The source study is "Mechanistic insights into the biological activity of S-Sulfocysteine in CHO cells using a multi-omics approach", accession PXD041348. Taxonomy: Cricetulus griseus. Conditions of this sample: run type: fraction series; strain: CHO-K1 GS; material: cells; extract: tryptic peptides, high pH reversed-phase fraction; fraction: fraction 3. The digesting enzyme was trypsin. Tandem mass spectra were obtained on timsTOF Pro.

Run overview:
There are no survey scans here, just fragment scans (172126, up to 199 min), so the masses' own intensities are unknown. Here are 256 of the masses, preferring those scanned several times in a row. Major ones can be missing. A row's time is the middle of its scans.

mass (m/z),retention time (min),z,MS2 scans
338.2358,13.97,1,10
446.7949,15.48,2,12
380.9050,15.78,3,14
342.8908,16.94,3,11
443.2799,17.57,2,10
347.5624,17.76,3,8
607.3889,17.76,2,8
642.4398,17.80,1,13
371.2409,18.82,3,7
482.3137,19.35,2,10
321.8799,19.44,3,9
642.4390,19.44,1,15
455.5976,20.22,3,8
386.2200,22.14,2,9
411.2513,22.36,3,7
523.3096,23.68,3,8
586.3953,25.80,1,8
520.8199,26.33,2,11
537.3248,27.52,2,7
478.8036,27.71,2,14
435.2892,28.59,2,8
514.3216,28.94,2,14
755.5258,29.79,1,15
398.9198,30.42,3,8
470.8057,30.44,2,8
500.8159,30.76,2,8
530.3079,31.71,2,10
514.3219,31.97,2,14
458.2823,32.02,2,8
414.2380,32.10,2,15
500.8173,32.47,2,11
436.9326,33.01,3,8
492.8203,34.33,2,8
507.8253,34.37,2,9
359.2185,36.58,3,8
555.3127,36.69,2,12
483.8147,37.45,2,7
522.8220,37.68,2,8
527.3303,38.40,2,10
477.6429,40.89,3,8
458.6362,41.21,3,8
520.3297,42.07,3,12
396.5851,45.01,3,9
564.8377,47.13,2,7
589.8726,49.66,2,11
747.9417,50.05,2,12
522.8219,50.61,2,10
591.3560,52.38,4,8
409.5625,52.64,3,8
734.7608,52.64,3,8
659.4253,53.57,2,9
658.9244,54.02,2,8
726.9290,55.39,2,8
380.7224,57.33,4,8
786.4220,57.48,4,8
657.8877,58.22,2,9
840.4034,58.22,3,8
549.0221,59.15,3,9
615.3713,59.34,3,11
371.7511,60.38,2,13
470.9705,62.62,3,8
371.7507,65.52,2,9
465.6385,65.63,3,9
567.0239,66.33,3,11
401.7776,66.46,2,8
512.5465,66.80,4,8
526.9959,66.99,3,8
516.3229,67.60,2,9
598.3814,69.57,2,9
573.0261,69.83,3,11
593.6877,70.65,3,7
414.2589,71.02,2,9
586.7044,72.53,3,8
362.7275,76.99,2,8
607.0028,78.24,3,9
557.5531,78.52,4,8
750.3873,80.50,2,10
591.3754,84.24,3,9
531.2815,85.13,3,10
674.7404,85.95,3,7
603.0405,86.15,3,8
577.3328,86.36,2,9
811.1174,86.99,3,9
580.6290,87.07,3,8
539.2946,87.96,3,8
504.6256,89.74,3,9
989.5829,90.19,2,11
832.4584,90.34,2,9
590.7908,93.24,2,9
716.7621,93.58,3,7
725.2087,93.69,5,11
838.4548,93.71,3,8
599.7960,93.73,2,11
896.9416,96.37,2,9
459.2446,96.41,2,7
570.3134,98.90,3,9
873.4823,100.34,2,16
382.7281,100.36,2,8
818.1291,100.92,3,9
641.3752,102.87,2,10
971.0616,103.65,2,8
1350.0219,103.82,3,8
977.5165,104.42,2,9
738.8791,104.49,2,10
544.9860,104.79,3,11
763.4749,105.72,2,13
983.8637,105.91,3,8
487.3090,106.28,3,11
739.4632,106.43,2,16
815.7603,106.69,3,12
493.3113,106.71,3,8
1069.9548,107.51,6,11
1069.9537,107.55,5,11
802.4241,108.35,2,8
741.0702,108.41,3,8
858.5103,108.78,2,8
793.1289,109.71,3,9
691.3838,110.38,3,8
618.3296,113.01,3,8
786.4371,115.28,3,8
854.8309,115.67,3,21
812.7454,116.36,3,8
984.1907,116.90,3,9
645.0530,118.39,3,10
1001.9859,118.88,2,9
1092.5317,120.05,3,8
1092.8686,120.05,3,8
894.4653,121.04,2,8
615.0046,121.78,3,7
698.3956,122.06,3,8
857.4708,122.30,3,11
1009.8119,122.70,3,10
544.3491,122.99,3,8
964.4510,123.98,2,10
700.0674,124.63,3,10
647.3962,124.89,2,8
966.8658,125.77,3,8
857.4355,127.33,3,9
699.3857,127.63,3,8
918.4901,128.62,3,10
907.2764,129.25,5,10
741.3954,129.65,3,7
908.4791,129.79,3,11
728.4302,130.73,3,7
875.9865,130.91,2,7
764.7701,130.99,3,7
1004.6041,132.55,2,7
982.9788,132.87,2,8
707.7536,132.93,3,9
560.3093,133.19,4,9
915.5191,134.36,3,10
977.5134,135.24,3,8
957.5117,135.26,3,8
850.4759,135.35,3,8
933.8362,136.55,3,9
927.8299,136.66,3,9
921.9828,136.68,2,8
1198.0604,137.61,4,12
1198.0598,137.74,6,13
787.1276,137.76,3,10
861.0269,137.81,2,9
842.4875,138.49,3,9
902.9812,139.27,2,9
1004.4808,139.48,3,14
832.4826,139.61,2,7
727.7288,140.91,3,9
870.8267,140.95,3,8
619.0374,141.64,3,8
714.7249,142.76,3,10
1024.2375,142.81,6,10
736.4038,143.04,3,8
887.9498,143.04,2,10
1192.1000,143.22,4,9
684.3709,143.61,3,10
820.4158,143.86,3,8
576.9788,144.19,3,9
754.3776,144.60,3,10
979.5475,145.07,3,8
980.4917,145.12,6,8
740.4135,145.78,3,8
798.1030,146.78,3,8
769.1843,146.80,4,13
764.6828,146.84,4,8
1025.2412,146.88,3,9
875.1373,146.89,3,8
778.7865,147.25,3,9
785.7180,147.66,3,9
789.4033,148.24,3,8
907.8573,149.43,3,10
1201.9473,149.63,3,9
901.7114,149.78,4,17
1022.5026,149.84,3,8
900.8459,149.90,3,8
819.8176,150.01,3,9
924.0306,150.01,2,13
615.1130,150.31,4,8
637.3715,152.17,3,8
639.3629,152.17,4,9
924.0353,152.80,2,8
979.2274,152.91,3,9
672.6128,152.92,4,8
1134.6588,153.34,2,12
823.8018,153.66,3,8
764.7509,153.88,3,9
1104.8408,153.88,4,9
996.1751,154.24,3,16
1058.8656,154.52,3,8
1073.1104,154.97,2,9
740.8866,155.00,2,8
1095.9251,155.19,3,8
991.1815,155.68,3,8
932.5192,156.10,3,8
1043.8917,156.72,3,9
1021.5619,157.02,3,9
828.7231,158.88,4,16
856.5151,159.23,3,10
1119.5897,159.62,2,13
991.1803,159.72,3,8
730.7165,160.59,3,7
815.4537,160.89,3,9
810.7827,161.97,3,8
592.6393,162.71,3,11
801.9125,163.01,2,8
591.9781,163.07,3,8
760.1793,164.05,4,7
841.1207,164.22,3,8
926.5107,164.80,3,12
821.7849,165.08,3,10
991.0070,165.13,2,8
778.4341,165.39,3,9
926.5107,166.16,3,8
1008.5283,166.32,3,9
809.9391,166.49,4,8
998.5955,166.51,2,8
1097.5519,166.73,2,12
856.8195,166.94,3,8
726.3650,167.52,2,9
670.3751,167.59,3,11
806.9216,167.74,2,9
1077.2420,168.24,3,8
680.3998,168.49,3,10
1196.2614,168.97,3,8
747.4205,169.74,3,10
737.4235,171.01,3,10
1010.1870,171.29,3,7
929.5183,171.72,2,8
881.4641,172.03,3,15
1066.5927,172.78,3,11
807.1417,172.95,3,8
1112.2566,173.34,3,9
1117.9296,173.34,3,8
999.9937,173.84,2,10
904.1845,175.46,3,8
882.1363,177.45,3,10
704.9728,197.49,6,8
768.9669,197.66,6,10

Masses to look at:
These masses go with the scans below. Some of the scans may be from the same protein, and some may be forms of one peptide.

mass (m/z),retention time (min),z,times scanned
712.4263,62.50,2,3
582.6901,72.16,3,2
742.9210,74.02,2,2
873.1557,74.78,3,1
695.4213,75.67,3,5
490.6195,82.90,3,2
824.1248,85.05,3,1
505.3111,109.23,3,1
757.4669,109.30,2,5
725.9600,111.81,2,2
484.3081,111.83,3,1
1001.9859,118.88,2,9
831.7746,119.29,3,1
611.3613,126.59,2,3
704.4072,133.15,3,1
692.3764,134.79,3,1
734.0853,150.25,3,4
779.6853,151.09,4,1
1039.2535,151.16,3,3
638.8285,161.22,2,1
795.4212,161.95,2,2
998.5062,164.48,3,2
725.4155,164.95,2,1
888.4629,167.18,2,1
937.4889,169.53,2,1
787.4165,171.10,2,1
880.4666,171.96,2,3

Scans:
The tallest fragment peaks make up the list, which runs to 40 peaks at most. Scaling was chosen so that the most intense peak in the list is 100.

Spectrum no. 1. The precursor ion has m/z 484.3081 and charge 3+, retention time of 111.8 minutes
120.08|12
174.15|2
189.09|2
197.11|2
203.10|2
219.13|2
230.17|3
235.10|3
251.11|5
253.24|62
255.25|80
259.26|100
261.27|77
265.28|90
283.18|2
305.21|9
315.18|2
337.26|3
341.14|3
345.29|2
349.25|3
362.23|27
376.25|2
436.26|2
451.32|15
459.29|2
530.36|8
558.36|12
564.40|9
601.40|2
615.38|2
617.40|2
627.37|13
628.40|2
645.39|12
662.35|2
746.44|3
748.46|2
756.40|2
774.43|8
Rank 1: (+304.21)-GPVSELLK(+304.21) (99%)
From: Cathepsin D (Ctsd, G3I4W7)
Peak annotations:
y1	451.32
y2	564.40
b1	362.23
b2	459.29
b3	558.36
b4	645.39
b5	774.43
b4-H2O	627.37
a3	530.36
a4	617.40
a5	746.44
cleaved tag	305.21

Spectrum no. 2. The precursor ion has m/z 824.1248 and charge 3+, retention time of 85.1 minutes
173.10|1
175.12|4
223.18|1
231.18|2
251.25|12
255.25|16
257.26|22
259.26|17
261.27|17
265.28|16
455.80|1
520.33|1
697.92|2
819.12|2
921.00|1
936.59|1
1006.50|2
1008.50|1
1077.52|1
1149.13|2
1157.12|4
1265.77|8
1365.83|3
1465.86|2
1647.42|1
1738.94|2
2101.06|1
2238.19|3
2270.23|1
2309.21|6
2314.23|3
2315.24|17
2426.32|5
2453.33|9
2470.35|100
Rank 1: (+304.21)-K(+304.21)AETVQQAC(+57.02)NTELTLR (90%)
From: DNA fragmentation factor subunit alpha (Dffa, A0A8C2MJP3)
Peak annotations:
y1	175.12
y8	1006.50
y9	1077.52
b6	1265.77
b10	1738.94
parent	2470.35

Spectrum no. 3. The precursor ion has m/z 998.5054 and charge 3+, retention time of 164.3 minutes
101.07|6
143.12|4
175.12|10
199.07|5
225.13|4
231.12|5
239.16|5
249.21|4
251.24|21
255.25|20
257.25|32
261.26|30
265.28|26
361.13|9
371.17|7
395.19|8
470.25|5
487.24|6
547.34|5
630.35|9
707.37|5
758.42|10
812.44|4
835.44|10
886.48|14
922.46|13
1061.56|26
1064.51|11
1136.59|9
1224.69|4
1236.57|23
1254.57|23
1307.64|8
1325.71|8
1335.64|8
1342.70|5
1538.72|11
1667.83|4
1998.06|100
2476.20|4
Rank 1: (+304.21)-ELC(+57.02)QSC(+57.02)ATVQGLQNTLQQVLDQR (99%)
From: DNA fragmentation factor subunit alpha (Dffa, A0A8C2MJP3)
Peak annotations:
y1	175.12
y5	630.35
y6	758.42
y7	886.48
y11	1342.70
b2	547.34
b3	707.37
b4	835.44
b5	922.46
b8	1254.57
b11	1538.72
y11-NH3	1325.71
y14-NH3++	812.44
b8-H2O	1236.57
b9-H2O	1335.64
immonium Q	101.07

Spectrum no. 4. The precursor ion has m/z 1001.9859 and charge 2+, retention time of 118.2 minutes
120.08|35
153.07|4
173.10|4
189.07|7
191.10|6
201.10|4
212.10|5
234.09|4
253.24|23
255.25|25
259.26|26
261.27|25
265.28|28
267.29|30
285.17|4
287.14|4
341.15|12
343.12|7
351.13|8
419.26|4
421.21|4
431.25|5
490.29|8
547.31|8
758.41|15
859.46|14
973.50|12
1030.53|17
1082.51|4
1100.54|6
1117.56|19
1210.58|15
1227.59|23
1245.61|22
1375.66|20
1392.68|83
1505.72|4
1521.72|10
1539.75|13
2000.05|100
Rank 1: no confident match

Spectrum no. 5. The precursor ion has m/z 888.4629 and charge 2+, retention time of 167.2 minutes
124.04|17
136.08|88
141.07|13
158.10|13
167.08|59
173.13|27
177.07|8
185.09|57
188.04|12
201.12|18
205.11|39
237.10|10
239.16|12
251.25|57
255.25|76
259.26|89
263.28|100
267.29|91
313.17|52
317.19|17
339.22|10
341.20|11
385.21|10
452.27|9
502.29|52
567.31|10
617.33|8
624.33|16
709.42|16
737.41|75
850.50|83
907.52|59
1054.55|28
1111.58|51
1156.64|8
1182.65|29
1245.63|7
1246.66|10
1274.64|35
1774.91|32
Rank 1: (+304.21)-FDGILGM(+15.99)GYPSISV (99%)
From: Cathepsin D (Ctsd, G3I4W7)
Peak annotations:
y5	502.29
b2	567.31
b3	624.33
b4	737.41
b5	850.50
b6	907.52
b7	1054.55
b8	1111.58
b9	1274.64
a4	709.42
internal PSIS	385.21
immonium Y	136.08

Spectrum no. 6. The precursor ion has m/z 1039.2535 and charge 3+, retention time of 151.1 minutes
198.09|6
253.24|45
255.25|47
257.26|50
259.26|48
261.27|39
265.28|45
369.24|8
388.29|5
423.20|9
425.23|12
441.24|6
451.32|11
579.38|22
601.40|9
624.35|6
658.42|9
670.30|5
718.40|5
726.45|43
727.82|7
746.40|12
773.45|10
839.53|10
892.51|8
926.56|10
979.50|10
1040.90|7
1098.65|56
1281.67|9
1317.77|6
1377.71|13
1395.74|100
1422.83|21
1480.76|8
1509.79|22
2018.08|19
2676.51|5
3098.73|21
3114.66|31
Rank 1: (+42.01)-AVLDGPAK(+304.21)PNLALNPQEDSLFQK(+304.21) (90%)
From: MKI67 FHA domain-interacting nucleolar phosphoprotein (Nifk, G3H134)
Peak annotations:
y1	451.32
y2	579.38
y3	726.45
y4	839.53
y5	926.56
y9	1395.74
y10	1509.79
y15	2018.08
b4	441.24
b8	1098.65
b11	1422.83
y8-NH3	1281.67
y9-H2O	1377.71
y10-H2O++	746.40
internal PAK(+304.21)	601.40
internal GPAK(+304.21)	658.42
internal PQEDSL	670.30

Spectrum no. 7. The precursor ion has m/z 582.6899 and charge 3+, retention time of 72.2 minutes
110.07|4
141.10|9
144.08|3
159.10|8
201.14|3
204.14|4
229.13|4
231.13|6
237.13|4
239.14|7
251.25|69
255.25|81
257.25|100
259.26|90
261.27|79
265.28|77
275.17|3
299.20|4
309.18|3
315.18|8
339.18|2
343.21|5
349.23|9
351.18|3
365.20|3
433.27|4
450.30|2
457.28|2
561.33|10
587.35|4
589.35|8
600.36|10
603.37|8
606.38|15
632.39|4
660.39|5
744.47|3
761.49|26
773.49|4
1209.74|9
Rank 1: (+304.21)-GAQVLPDPGK(+304.21)R (90%)
From: MKI67 FHA domain-interacting nucleolar phosphoprotein (Nifk, G3H134)
Peak annotations:
y4	761.49
b2	433.27
b3	561.33
b4	660.39
b5	773.49
y4-NH3	744.47

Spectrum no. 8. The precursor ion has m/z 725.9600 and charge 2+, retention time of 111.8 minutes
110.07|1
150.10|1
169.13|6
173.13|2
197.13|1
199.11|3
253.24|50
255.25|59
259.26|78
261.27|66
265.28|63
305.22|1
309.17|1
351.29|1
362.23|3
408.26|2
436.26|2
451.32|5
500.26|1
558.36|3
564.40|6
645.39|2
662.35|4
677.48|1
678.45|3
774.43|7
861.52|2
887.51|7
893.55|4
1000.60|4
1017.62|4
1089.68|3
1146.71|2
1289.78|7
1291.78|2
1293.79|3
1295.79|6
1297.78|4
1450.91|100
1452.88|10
The same neutral mass as scan 1, in a different charge state and at about the same time. The peaks in common include scan 1's b1, b4, b5, y1 and y2.
Rank 1: (+304.21)-GPVSELLK(+304.21) (90%)
From: Cathepsin D (Ctsd, G3I4W7)
Peak annotations:
y1	451.32
y2	564.40
y3	677.48
y5	893.55
y7	1089.68
b1	362.23
b4	645.39
b5	774.43
b6	887.51
b7	1000.60
parent	1450.91

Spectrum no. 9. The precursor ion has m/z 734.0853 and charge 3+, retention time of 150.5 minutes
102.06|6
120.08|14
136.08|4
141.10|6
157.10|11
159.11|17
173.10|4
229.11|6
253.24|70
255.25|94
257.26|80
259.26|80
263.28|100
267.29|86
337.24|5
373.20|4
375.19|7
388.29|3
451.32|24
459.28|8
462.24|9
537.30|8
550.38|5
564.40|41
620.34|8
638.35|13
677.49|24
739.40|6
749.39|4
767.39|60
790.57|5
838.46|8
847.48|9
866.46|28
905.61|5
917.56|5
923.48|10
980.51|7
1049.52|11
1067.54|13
Rank 1: (+304.21)-TMTEVGGSVEDLILK(+304.21) (99%)
From: Cathepsin D (Ctsd, G3I4W7)
Peak annotations:
y1	451.32
y2	564.40
y3	677.49
y4	790.57
b2	537.30
b3	638.35
b4	767.39
b5	866.46
b6	923.48
b7	980.51
b8	1067.54
b3-H2O	620.34
b4-H2O	749.39
b8-H2O	1049.52
a4	739.40
a5	838.46
immonium E	102.06

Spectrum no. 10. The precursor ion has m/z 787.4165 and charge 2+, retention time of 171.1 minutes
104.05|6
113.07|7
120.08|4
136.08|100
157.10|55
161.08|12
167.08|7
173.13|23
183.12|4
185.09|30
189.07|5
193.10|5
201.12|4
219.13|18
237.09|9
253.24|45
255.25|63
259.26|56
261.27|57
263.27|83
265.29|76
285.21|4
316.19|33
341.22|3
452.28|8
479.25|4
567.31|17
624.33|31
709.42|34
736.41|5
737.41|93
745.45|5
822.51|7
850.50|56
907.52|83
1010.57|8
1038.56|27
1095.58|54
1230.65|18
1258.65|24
Compared with scan 5, this peptide measures about 202.09 Da lighter. Recurring here: that scan's b2, b3, b4, b5 and b6.
Rank 1: (+304.21)-FDGILGMGYPSI (99%)
From: Cathepsin D (Ctsd, G3I4W7)
Peak annotations:
y2	219.13
y3	316.19
y4	479.25
b1	452.28
b2	567.31
b3	624.33
b4	737.41
b5	850.50
b6	907.52
b7	1038.56
b8	1095.58
b9	1258.65
y2-H2O	201.12
a4	709.42
a5	822.51
a7	1010.57
a9	1230.65
internal GILG	341.22
immonium M	104.05
immonium F	120.08
immonium Y	136.08

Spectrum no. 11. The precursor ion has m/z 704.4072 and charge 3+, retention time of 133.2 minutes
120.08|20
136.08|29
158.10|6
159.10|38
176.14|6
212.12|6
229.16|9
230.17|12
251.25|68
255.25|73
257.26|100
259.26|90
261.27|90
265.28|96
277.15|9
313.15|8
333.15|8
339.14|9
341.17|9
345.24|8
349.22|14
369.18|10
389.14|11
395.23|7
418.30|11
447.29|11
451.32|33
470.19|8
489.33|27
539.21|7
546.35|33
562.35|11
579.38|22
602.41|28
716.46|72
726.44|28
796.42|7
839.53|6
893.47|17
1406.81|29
Compared with scan 6, this peptide measures about 1004.54 Da lighter. Recurring here: that scan's y1, y2, y3 and y4.
Rank 1: (+304.21)-LALNPQEDSLFQK(+304.21) (99%)
From: MKI67 FHA domain-interacting nucleolar phosphoprotein (Nifk, G3H134)
Peak annotations:
y1	451.32
y2	579.38
y3	726.44
y4	839.53
b1	418.30
b2	489.33
b3	602.41
b4	716.46
y2-NH3	562.35
internal PQED	470.19
immonium F	120.08

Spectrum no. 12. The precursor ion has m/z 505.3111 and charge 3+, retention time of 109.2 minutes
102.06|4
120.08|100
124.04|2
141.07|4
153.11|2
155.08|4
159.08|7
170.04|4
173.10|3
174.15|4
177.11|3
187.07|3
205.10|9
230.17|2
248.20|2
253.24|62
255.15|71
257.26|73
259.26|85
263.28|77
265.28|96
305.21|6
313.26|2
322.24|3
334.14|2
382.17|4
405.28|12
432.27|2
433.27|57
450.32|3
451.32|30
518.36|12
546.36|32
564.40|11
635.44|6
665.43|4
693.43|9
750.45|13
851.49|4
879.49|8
Rank 1: (+304.21)-QIFGEAIK(+304.21) (99%)
From: Cathepsin D (Ctsd, G3I4W7)
Peak annotations:
y1	451.32
y2	564.40
y3	635.44
b1	433.27
b2	546.36
b3	693.43
b4	750.45
b5	879.49
a1	405.28
a2	518.36
a3	665.43
a5	851.49
immonium E	102.06
immonium F	120.08
cleaved tag	305.21

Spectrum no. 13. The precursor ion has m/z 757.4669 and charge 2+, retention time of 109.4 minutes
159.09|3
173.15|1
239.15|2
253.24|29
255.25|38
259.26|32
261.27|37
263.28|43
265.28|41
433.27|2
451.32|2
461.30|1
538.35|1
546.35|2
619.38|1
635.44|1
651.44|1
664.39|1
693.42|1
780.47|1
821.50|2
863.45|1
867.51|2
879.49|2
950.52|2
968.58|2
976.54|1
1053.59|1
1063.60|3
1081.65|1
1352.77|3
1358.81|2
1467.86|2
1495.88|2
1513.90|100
The same neutral mass as scan 12, in a different charge state and at about the same time. Shared peaks include that scan's b1, b2, b3, b5, y1 and y3.
Rank 1: (+304.21)-QIFGEAIK(+304.21) (90%)
From: Cathepsin D (Ctsd, G3I4W7)
Peak annotations:
y1	451.32
y3	635.44
y5	821.50
y6	968.58
y7	1081.65
b1	433.27
b2	546.35
b3	693.42
b5	879.49
b6	950.52
b7	1063.60

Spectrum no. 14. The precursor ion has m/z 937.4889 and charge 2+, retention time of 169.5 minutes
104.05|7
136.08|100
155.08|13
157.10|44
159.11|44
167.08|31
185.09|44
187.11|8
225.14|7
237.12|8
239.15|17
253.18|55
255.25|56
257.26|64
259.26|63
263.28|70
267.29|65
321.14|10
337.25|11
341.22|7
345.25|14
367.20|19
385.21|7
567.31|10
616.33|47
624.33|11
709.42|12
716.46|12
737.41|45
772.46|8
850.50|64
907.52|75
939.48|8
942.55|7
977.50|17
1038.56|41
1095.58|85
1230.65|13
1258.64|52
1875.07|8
Compared with scan 10, this peptide measures about 300.14 Da heavier. Shared peaks include scan 10's b2, b3, b4, b5, b6, b7, b8 and b9. Moved by the same mass: that scan's y3 to 616.33 (y6 here).
Rank 1: (+304.21)-FDGILGMGYPSISVN (99%)
From: Cathepsin D (Ctsd, G3I4W7)
Peak annotations:
y6	616.33
b2	567.31
b3	624.33
b4	737.41
b5	850.50
b6	907.52
b7	1038.56
b8	1095.58
b9	1258.64
a4	709.42
a9	1230.65
internal GILG	341.22
immonium M	104.05
immonium Y	136.08

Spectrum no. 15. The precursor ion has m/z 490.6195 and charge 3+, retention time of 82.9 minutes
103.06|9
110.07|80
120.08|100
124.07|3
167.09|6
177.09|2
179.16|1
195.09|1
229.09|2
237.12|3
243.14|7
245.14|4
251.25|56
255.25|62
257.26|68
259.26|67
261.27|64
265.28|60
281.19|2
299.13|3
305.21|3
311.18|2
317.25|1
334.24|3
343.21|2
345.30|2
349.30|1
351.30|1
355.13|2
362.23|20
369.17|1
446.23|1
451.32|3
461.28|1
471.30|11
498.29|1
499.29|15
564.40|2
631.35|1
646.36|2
Rank 1: (+304.21)-GHFEMLK(+304.21) (95%)
From: MKI67 FHA domain-interacting nucleolar phosphoprotein (Nifk, G3H134)
Peak annotations:
y1	451.32
y2	564.40
b1	362.23
b2	499.29
b3	646.36
a1	334.24
a2	471.30
immonium H	110.07
immonium F	120.08
cleaved tag	305.21

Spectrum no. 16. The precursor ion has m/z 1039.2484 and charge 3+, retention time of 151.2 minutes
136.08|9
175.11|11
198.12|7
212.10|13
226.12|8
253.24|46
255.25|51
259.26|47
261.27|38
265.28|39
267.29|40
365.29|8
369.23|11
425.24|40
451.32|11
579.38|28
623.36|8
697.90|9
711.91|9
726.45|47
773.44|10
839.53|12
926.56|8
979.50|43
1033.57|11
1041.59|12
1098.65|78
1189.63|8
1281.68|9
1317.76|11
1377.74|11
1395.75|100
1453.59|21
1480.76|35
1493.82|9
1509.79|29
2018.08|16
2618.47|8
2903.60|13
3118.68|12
Same precursor as scan 6 and at about the same time. Shared peaks include that scan's y1, y2, y3, y4, y5, y9, y10 and y15.
Rank 1: (+42.01)-AVLDGPAK(+304.21)PNLALNPQEDSLFQK(+304.21) (99%)
From: MKI67 FHA domain-interacting nucleolar phosphoprotein (Nifk, G3H134)
Peak annotations:
y1	451.32
y2	579.38
y3	726.45
y4	839.53
y5	926.56
y6	1041.59
y9	1395.75
y10	1509.79
y15	2018.08
y18	2618.47
y21	2903.60
b8	1098.65
b11++	711.91
y8-NH3	1281.68
y9-H2O	1377.74
parent-NH3+++	1033.57
internal PQ-CO	198.12
internal PN	212.10
internal PQ	226.12

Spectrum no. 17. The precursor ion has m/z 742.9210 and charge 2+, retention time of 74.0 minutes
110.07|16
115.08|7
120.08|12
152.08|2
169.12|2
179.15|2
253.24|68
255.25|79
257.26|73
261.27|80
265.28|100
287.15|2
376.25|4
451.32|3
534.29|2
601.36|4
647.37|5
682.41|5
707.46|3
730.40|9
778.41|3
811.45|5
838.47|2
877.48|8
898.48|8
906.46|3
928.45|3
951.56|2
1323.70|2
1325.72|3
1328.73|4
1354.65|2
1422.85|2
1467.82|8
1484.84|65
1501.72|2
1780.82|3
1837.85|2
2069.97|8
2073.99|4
Rank 1: (+304.21)-DNLMQQK(+304.21) (70%); else none of these (30%)
From: Cathepsin D (Ctsd, G3I4W7), if the peptide is right
Peak annotations:
y1	451.32
y4	838.47
y5	951.56
b2	534.29
b3	647.37
b4	778.41
b5	906.46
parent	1484.84

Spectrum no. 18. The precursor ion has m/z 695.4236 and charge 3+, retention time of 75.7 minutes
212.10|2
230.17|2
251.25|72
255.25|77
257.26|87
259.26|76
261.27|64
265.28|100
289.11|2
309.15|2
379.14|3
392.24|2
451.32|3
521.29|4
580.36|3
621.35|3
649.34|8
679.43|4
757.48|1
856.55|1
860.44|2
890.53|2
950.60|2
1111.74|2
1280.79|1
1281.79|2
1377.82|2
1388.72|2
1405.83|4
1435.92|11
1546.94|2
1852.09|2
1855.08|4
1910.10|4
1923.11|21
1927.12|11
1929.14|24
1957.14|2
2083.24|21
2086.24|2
Rank 1: (+304.21)-SEQPGGLK(+304.21)VEK(+304.21) (90%)
From: Cathepsin D (Ctsd, G3I4W7)
Peak annotations:
y1	451.32
y2	580.36
y3	679.43
y4	1111.74
y8	1435.92
b1	392.24
b2	521.29
b3	649.34
b6	860.44
b8	1405.83
y9-NH3	1546.94
a3	621.35

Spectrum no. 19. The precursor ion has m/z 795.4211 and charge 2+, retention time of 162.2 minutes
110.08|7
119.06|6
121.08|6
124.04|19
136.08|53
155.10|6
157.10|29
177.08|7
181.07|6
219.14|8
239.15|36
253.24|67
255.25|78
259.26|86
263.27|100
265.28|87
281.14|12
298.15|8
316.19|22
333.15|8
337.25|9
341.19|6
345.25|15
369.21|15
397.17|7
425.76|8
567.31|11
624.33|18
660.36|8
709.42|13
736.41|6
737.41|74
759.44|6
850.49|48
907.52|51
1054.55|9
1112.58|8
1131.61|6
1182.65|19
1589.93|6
Against scan 10, the neutral mass is about 16.01 Da heavier. Recurring here: that scan's b2, b3, b4, b5, b6 and y3. Moved by the same mass: scan 10's b7 to 1054.55.
Rank 1: (+304.21)-FDGILGM(+15.99)GYPSI (90%)
From: Cathepsin D (Ctsd, G3I4W7)
Peak annotations:
y3	316.19
b2	567.31
b3	624.33
b4	737.41
b5	850.49
b6	907.52
b7	1054.55
a4	709.42
immonium Y	136.08

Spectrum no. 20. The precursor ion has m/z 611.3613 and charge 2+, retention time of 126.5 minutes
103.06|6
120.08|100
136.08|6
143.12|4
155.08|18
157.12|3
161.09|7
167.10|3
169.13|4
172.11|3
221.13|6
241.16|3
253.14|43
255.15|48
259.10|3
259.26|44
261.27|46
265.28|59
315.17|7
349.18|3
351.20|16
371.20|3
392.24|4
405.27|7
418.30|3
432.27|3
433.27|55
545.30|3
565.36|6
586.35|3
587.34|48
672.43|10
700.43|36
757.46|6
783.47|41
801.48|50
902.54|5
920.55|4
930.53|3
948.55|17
Rank 1: (+304.21)-QPGITFIAA (99%)
From: Cathepsin D (Ctsd, G3I4W7)
Peak annotations:
y2	161.09
b1	433.27
b3	587.34
b4	700.43
b5	801.48
b6	948.55
b5-H2O	783.47
b6-H2O	930.53
a1	405.27
a4	672.43
a6	920.55
internal PG	155.08
immonium F	120.08

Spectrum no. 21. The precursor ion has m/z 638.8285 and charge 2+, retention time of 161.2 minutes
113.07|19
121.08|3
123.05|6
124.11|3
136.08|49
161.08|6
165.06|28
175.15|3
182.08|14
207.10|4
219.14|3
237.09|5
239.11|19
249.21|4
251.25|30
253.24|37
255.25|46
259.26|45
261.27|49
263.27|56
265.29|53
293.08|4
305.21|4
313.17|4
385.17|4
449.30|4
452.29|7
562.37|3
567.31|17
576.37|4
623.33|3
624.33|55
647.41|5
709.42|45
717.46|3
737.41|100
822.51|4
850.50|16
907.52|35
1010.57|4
Compared with scan 10, the neutral mass is about 297.18 Da lighter. The peaks in common include that scan's b1, b2, b3, b4, b5 and b6.
Rank 1: (+304.21)-FDGILGMGY (99%)
From: Cathepsin D (Ctsd, G3I4W7)
Peak annotations:
y1	182.08
b1	452.29
b2	567.31
b3	624.33
b4	737.41
b5	850.50
b6	907.52
a4	709.42
a5	822.51
immonium Y	136.08

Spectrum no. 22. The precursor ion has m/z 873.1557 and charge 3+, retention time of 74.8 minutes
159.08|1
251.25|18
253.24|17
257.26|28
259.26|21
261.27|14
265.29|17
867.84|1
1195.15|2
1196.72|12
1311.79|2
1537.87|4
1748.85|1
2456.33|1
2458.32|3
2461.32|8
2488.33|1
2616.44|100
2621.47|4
Rank 1: (+304.21)-TSQGTLSTPEDPK(+304.21)ESK(+304.21) (60%); else none of these (40%)
From: MKI67 FHA domain-interacting nucleolar phosphoprotein (Nifk, G3H134), if the peptide is right
Peak annotations:
y6	1311.79
y8	1537.87

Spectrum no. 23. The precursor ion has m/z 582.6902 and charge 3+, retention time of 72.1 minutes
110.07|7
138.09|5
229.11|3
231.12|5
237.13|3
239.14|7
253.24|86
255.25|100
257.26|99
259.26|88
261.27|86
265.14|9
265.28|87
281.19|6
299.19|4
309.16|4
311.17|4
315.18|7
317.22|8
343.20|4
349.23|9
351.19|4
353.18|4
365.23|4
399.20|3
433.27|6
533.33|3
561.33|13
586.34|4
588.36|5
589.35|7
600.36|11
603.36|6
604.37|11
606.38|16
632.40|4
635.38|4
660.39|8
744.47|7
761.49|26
Same precursor as scan 7 and at about the same time. The peaks in common include scan 7's b2, b3, b4 and y4.
Rank 1: (+304.21)-GAQVLPDPGK(+304.21)R (90%)
From: MKI67 FHA domain-interacting nucleolar phosphoprotein (Nifk, G3H134)
Peak annotations:
y4	761.49
b2	433.27
b3	561.33
b4	660.39
y4-NH3	744.47
a3	533.33

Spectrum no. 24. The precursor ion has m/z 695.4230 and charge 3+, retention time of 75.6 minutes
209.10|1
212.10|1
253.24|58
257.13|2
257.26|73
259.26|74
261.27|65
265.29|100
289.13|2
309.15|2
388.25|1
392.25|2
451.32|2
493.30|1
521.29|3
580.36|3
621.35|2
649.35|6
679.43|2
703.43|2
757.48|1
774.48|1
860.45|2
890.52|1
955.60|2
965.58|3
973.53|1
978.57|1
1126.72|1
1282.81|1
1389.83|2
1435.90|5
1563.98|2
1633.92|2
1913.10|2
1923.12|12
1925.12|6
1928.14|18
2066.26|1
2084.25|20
Same precursor as scan 18 and at about the same time. Recurring here: that scan's b1, b2, b3, b6, y1, y2, y3 and y8.
Rank 1: (+304.21)-SEQPGGLK(+304.21)VEK(+304.21) (90%)
From: Cathepsin D (Ctsd, G3I4W7)
Peak annotations:
y1	451.32
y2	580.36
y3	679.43
y8	1435.90
y9	1563.98
b1	392.25
b2	521.29
b3	649.35
b6	860.45
b7	973.53
b8++	703.43
b10	1633.92
a2	493.30
a3	621.35
parent	2084.25

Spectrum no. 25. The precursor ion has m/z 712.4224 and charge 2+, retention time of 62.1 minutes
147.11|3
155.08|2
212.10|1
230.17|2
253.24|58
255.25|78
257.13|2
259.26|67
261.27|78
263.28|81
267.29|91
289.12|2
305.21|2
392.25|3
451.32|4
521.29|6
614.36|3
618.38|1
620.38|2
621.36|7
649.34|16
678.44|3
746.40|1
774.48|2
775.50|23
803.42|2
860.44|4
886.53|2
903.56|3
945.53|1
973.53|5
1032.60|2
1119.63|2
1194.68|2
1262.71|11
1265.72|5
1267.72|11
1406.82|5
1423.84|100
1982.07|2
Against scan 24, the neutral mass is about 660.42 Da lighter. The peaks in common include scan 24's b1, b2, b3, b6, b7 and y1. Moved by the same mass: that scan's y8 to 775.50 (y5 here), y9 to 903.56 (y6 here).
Rank 1: (+304.21)-SEQPGGLK(+304.21) (90%)
From: Cathepsin D (Ctsd, G3I4W7)
Peak annotations:
y1	451.32
y4	678.44
y5	775.50
y6	903.56
y7	1032.60
b1	392.25
b2	521.29
b3	649.34
b4	746.40
b5	803.42
b6	860.44
b7	973.53
y6-NH3	886.53
a3	621.36
a7	945.53
parent	1423.84
cleaved tag	305.21

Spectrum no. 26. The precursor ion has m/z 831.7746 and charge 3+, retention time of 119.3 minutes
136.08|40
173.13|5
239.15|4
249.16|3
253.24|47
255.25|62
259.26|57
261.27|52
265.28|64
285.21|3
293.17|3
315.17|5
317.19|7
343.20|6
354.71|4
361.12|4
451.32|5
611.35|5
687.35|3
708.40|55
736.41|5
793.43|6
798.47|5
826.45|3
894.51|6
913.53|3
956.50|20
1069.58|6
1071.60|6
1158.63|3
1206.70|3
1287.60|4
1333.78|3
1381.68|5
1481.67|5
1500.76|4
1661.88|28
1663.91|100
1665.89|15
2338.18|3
Rank 1: (+304.21)-SGSLSGYLSQDTVSVPC(+57.02)K(+304.21) (99%)
From: Cathepsin D (Ctsd, G3I4W7)
Peak annotations:
y1	451.32
y2	611.35
y3	708.40
y3++	354.71
y5	894.51
b5	736.41
b6	793.43
b7	956.50
b8	1069.58
b12	1500.76
b11-H2O	1381.68
immonium Y	136.08

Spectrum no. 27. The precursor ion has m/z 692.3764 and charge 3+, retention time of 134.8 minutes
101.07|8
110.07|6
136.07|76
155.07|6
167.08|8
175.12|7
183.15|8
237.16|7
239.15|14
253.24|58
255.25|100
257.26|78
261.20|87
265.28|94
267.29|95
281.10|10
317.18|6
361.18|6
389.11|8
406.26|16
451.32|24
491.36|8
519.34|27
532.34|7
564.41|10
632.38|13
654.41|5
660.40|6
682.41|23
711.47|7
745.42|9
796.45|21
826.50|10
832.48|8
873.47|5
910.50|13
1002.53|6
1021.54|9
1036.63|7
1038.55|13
Rank 1: (+304.21)-NLQTALQEQLSEIQR (90%)
From: CDK5 regulatory subunit-associated protein 2 (H671_2g6516, A0A061IHI4)
Peak annotations:
y1	175.12
y6	745.42
y7	873.47
y8	1002.53
b2	532.34
b3	660.40
b5	832.48
Apparently also in the isolation window: (+304.21)-TLYNNQPIDFLK(+304.21), charge 3, m/z 692.07; its peaks: y1 451.32, b2 519.34, b3 682.41, y3 711.47, b4 796.45, y4 826.50, b5 910.50, y6 1036.63, b6 1038.55

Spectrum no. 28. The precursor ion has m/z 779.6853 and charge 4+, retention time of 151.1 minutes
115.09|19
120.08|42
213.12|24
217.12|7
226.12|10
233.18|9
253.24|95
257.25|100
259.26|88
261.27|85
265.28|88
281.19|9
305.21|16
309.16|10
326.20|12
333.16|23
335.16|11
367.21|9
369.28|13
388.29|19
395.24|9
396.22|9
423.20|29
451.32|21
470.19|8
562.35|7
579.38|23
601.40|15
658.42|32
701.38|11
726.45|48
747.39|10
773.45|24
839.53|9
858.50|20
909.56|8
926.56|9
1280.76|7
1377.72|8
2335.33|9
The same neutral mass as scan 16, at another charge and at about the same time. Recurring here: that scan's y1, y2, y3, y4 and y5.
Rank 1: (+42.01)-AVLDGPAK(+304.21)PNLALNPQEDSLFQK(+304.21) (90%)
From: MKI67 FHA domain-interacting nucleolar phosphoprotein (Nifk, G3H134)
Peak annotations:
y1	451.32
y2	579.38
y3	726.45
y4	839.53
y5	926.56
y2-NH3	562.35
y9-H2O	1377.72
immonium F	120.08
cleaved tag	305.21

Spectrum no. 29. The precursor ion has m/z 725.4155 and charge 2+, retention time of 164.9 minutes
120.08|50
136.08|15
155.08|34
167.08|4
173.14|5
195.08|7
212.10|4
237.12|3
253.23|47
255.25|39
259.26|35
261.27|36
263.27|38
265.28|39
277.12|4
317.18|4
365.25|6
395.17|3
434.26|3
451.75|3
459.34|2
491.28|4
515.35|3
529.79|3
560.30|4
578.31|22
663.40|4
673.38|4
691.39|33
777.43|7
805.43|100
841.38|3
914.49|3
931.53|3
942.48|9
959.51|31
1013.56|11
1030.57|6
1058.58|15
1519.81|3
Rank 1: (+304.21)-EGSLNPGVIFL (99%)
From: MKI67 FHA domain-interacting nucleolar phosphoprotein (Nifk, G3H134)
Peak annotations:
b1	434.26
b3	578.31
b4	691.39
b5	805.43
b7	959.51
b8	1058.58
b3-H2O	560.30
b4-H2O	673.38
b7-NH3	942.48
a4	663.40
a5	777.43
internal NP	212.10
immonium F	120.08

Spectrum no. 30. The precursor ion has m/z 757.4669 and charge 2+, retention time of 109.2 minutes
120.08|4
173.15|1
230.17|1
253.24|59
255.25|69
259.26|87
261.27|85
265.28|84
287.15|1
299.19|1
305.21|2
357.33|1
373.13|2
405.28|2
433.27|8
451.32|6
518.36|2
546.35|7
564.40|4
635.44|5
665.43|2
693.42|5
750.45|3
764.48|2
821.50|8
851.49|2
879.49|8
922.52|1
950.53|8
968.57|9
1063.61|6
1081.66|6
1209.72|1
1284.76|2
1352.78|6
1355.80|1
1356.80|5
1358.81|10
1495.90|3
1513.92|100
The same precursor as scan 13 and at about the same time. Shared peaks include scan 13's b5, b6, b7, y1, y3, y5, y6 and y7.
Rank 1: (+304.21)-QIFGEAIK(+304.21) (99%)
From: Cathepsin D (Ctsd, G3I4W7)
Peak annotations:
y1	451.32
y2	564.40
y3	635.44
y4	764.48
y5	821.50
y6	968.57
y7	1081.66
b1	433.27
b2	546.35
b3	693.42
b4	750.45
b5	879.49
b6	950.53
b7	1063.61
a1	405.28
a2	518.36
a3	665.43
a5	851.49
parent	1513.92
immonium F	120.08
cleaved tag	305.21

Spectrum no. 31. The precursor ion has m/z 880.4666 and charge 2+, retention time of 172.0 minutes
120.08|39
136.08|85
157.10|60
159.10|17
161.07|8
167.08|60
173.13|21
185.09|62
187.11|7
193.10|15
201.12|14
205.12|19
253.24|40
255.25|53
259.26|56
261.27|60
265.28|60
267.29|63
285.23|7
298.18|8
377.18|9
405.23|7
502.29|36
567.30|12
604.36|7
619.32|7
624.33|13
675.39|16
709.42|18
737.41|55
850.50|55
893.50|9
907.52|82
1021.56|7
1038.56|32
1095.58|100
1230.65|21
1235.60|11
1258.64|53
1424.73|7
Relative to scan 5, the neutral mass is about 15.99 Da lighter. Recurring here: scan 5's b2, b3, b4, b5, b6 and y5. Moved by the same mass: scan 5's b7 to 1038.56, b8 to 1095.58, b9 to 1258.64.
Rank 1: (+304.21)-FDGILGMGYPSISV (99%)
From: Cathepsin D (Ctsd, G3I4W7)
Peak annotations:
y2	205.12
y4	405.23
y5	502.29
b2	567.30
b3	624.33
b4	737.41
b5	850.50
b6	907.52
b7	1038.56
b8	1095.58
b9	1258.64
y2-H2O	187.11
a4	709.42
a9	1230.65
internal PS-CO	157.10
internal SI-CO	173.13
internal PS	185.09
internal SI	201.12
internal PSI	298.18
immonium F	120.08
immonium Y	136.08

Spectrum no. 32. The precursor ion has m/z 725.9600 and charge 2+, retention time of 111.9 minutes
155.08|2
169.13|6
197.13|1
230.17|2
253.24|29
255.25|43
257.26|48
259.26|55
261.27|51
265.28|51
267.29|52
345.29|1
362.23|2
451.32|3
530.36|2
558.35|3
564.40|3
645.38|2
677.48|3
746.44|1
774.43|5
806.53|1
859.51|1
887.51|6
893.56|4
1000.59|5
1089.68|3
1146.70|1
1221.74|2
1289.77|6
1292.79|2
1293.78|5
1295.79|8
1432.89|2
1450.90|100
The same precursor as scan 8 and at about the same time. The peaks in common include scan 8's b5, b6, b7, y1, y2, y3, y5 and y7.
Rank 1: (+304.21)-GPVSELLK(+304.21) (90%)
From: Cathepsin D (Ctsd, G3I4W7)
Peak annotations:
y1	451.32
y2	564.40
y3	677.48
y4	806.53
y5	893.56
y7	1089.68
b1	362.23
b3	558.35
b4	645.38
b5	774.43
b6	887.51
b7	1000.59
a3	530.36
a5	746.44
a6	859.51
parent	1450.90

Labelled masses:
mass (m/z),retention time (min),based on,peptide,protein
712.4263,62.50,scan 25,(+304.21)-SEQPGGLK(+304.21),Ctsd
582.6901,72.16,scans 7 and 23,(+304.21)-GAQVLPDPGK(+304.21)R,Nifk
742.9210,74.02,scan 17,(+304.21)-DNLMQQK(+304.21) (uncertain),"Ctsd, if the peptide is right"
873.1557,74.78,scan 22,(+304.21)-TSQGTLSTPEDPK(+304.21)ESK(+304.21) (uncertain),"Nifk, if the peptide is right"
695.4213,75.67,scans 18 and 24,(+304.21)-SEQPGGLK(+304.21)VEK(+304.21),Ctsd
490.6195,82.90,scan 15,(+304.21)-GHFEMLK(+304.21),Nifk
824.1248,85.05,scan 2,(+304.21)-K(+304.21)AETVQQAC(+57.02)NTELTLR,Dffa
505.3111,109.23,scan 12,(+304.21)-QIFGEAIK(+304.21),Ctsd
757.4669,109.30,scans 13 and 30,(+304.21)-QIFGEAIK(+304.21),Ctsd
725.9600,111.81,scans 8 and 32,(+304.21)-GPVSELLK(+304.21),Ctsd
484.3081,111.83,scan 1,(+304.21)-GPVSELLK(+304.21),Ctsd
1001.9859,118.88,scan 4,unknown,-
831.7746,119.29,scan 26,(+304.21)-SGSLSGYLSQDTVSVPC(+57.02)K(+304.21),Ctsd
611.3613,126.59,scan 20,(+304.21)-QPGITFIAA,Ctsd
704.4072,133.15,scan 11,(+304.21)-LALNPQEDSLFQK(+304.21),Nifk
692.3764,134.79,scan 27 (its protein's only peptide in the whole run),(+304.21)-NLQTALQEQLSEIQR,CDK5 regulatory subunit-associated protein 2 (A0A061IHI4) (rests on one peptide)
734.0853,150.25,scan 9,(+304.21)-TMTEVGGSVEDLILK(+304.21),Ctsd
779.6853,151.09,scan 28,(+42.01)-AVLDGPAK(+304.21)PNLALNPQEDSLFQK(+304.21),Nifk
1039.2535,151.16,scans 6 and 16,(+42.01)-AVLDGPAK(+304.21)PNLALNPQEDSLFQK(+304.21),Nifk
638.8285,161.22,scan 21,(+304.21)-FDGILGMGY,Ctsd
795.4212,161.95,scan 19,(+304.21)-FDGILGM(+15.99)GYPSI,Ctsd
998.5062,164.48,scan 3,(+304.21)-ELC(+57.02)QSC(+57.02)ATVQGLQNTLQQVLDQR,Dffa
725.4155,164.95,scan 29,(+304.21)-EGSLNPGVIFL,Nifk
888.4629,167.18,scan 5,(+304.21)-FDGILGM(+15.99)GYPSISV,Ctsd
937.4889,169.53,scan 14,(+304.21)-FDGILGMGYPSISVN,Ctsd
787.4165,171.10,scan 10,(+304.21)-FDGILGMGYPSI,Ctsd
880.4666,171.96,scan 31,(+304.21)-FDGILGMGYPSISV,Ctsd

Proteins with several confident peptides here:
- Scans 1, 5, 8, 9, 10, 12, 13, 14, 18, 19, 20, 21, 24, 25, 26, 30, 31 and 32: 11 peptides of Cathepsin D (Ctsd, G3I4W7). These scans cover residues 35-49, 65-72, 144-189 and 191-205 of its 408 residues. Scan 17 may belong here too.
- Scans 2 and 3: 2 peptides of DNA fragmentation factor subunit alpha (Dffa, A0A8C2MJP3). These scans cover residues 160-182 and 281-296 of its 331 residues.
- Scans 6, 7, 11, 15, 16, 23, 28 and 29: 5 peptides of MKI67 FHA domain-interacting nucleolar phosphoprotein (Nifk, G3H134). These scans cover residues 2-24, 39-49, 154-160 and 213-223 of its 321 residues. Scan 22 may belong here too.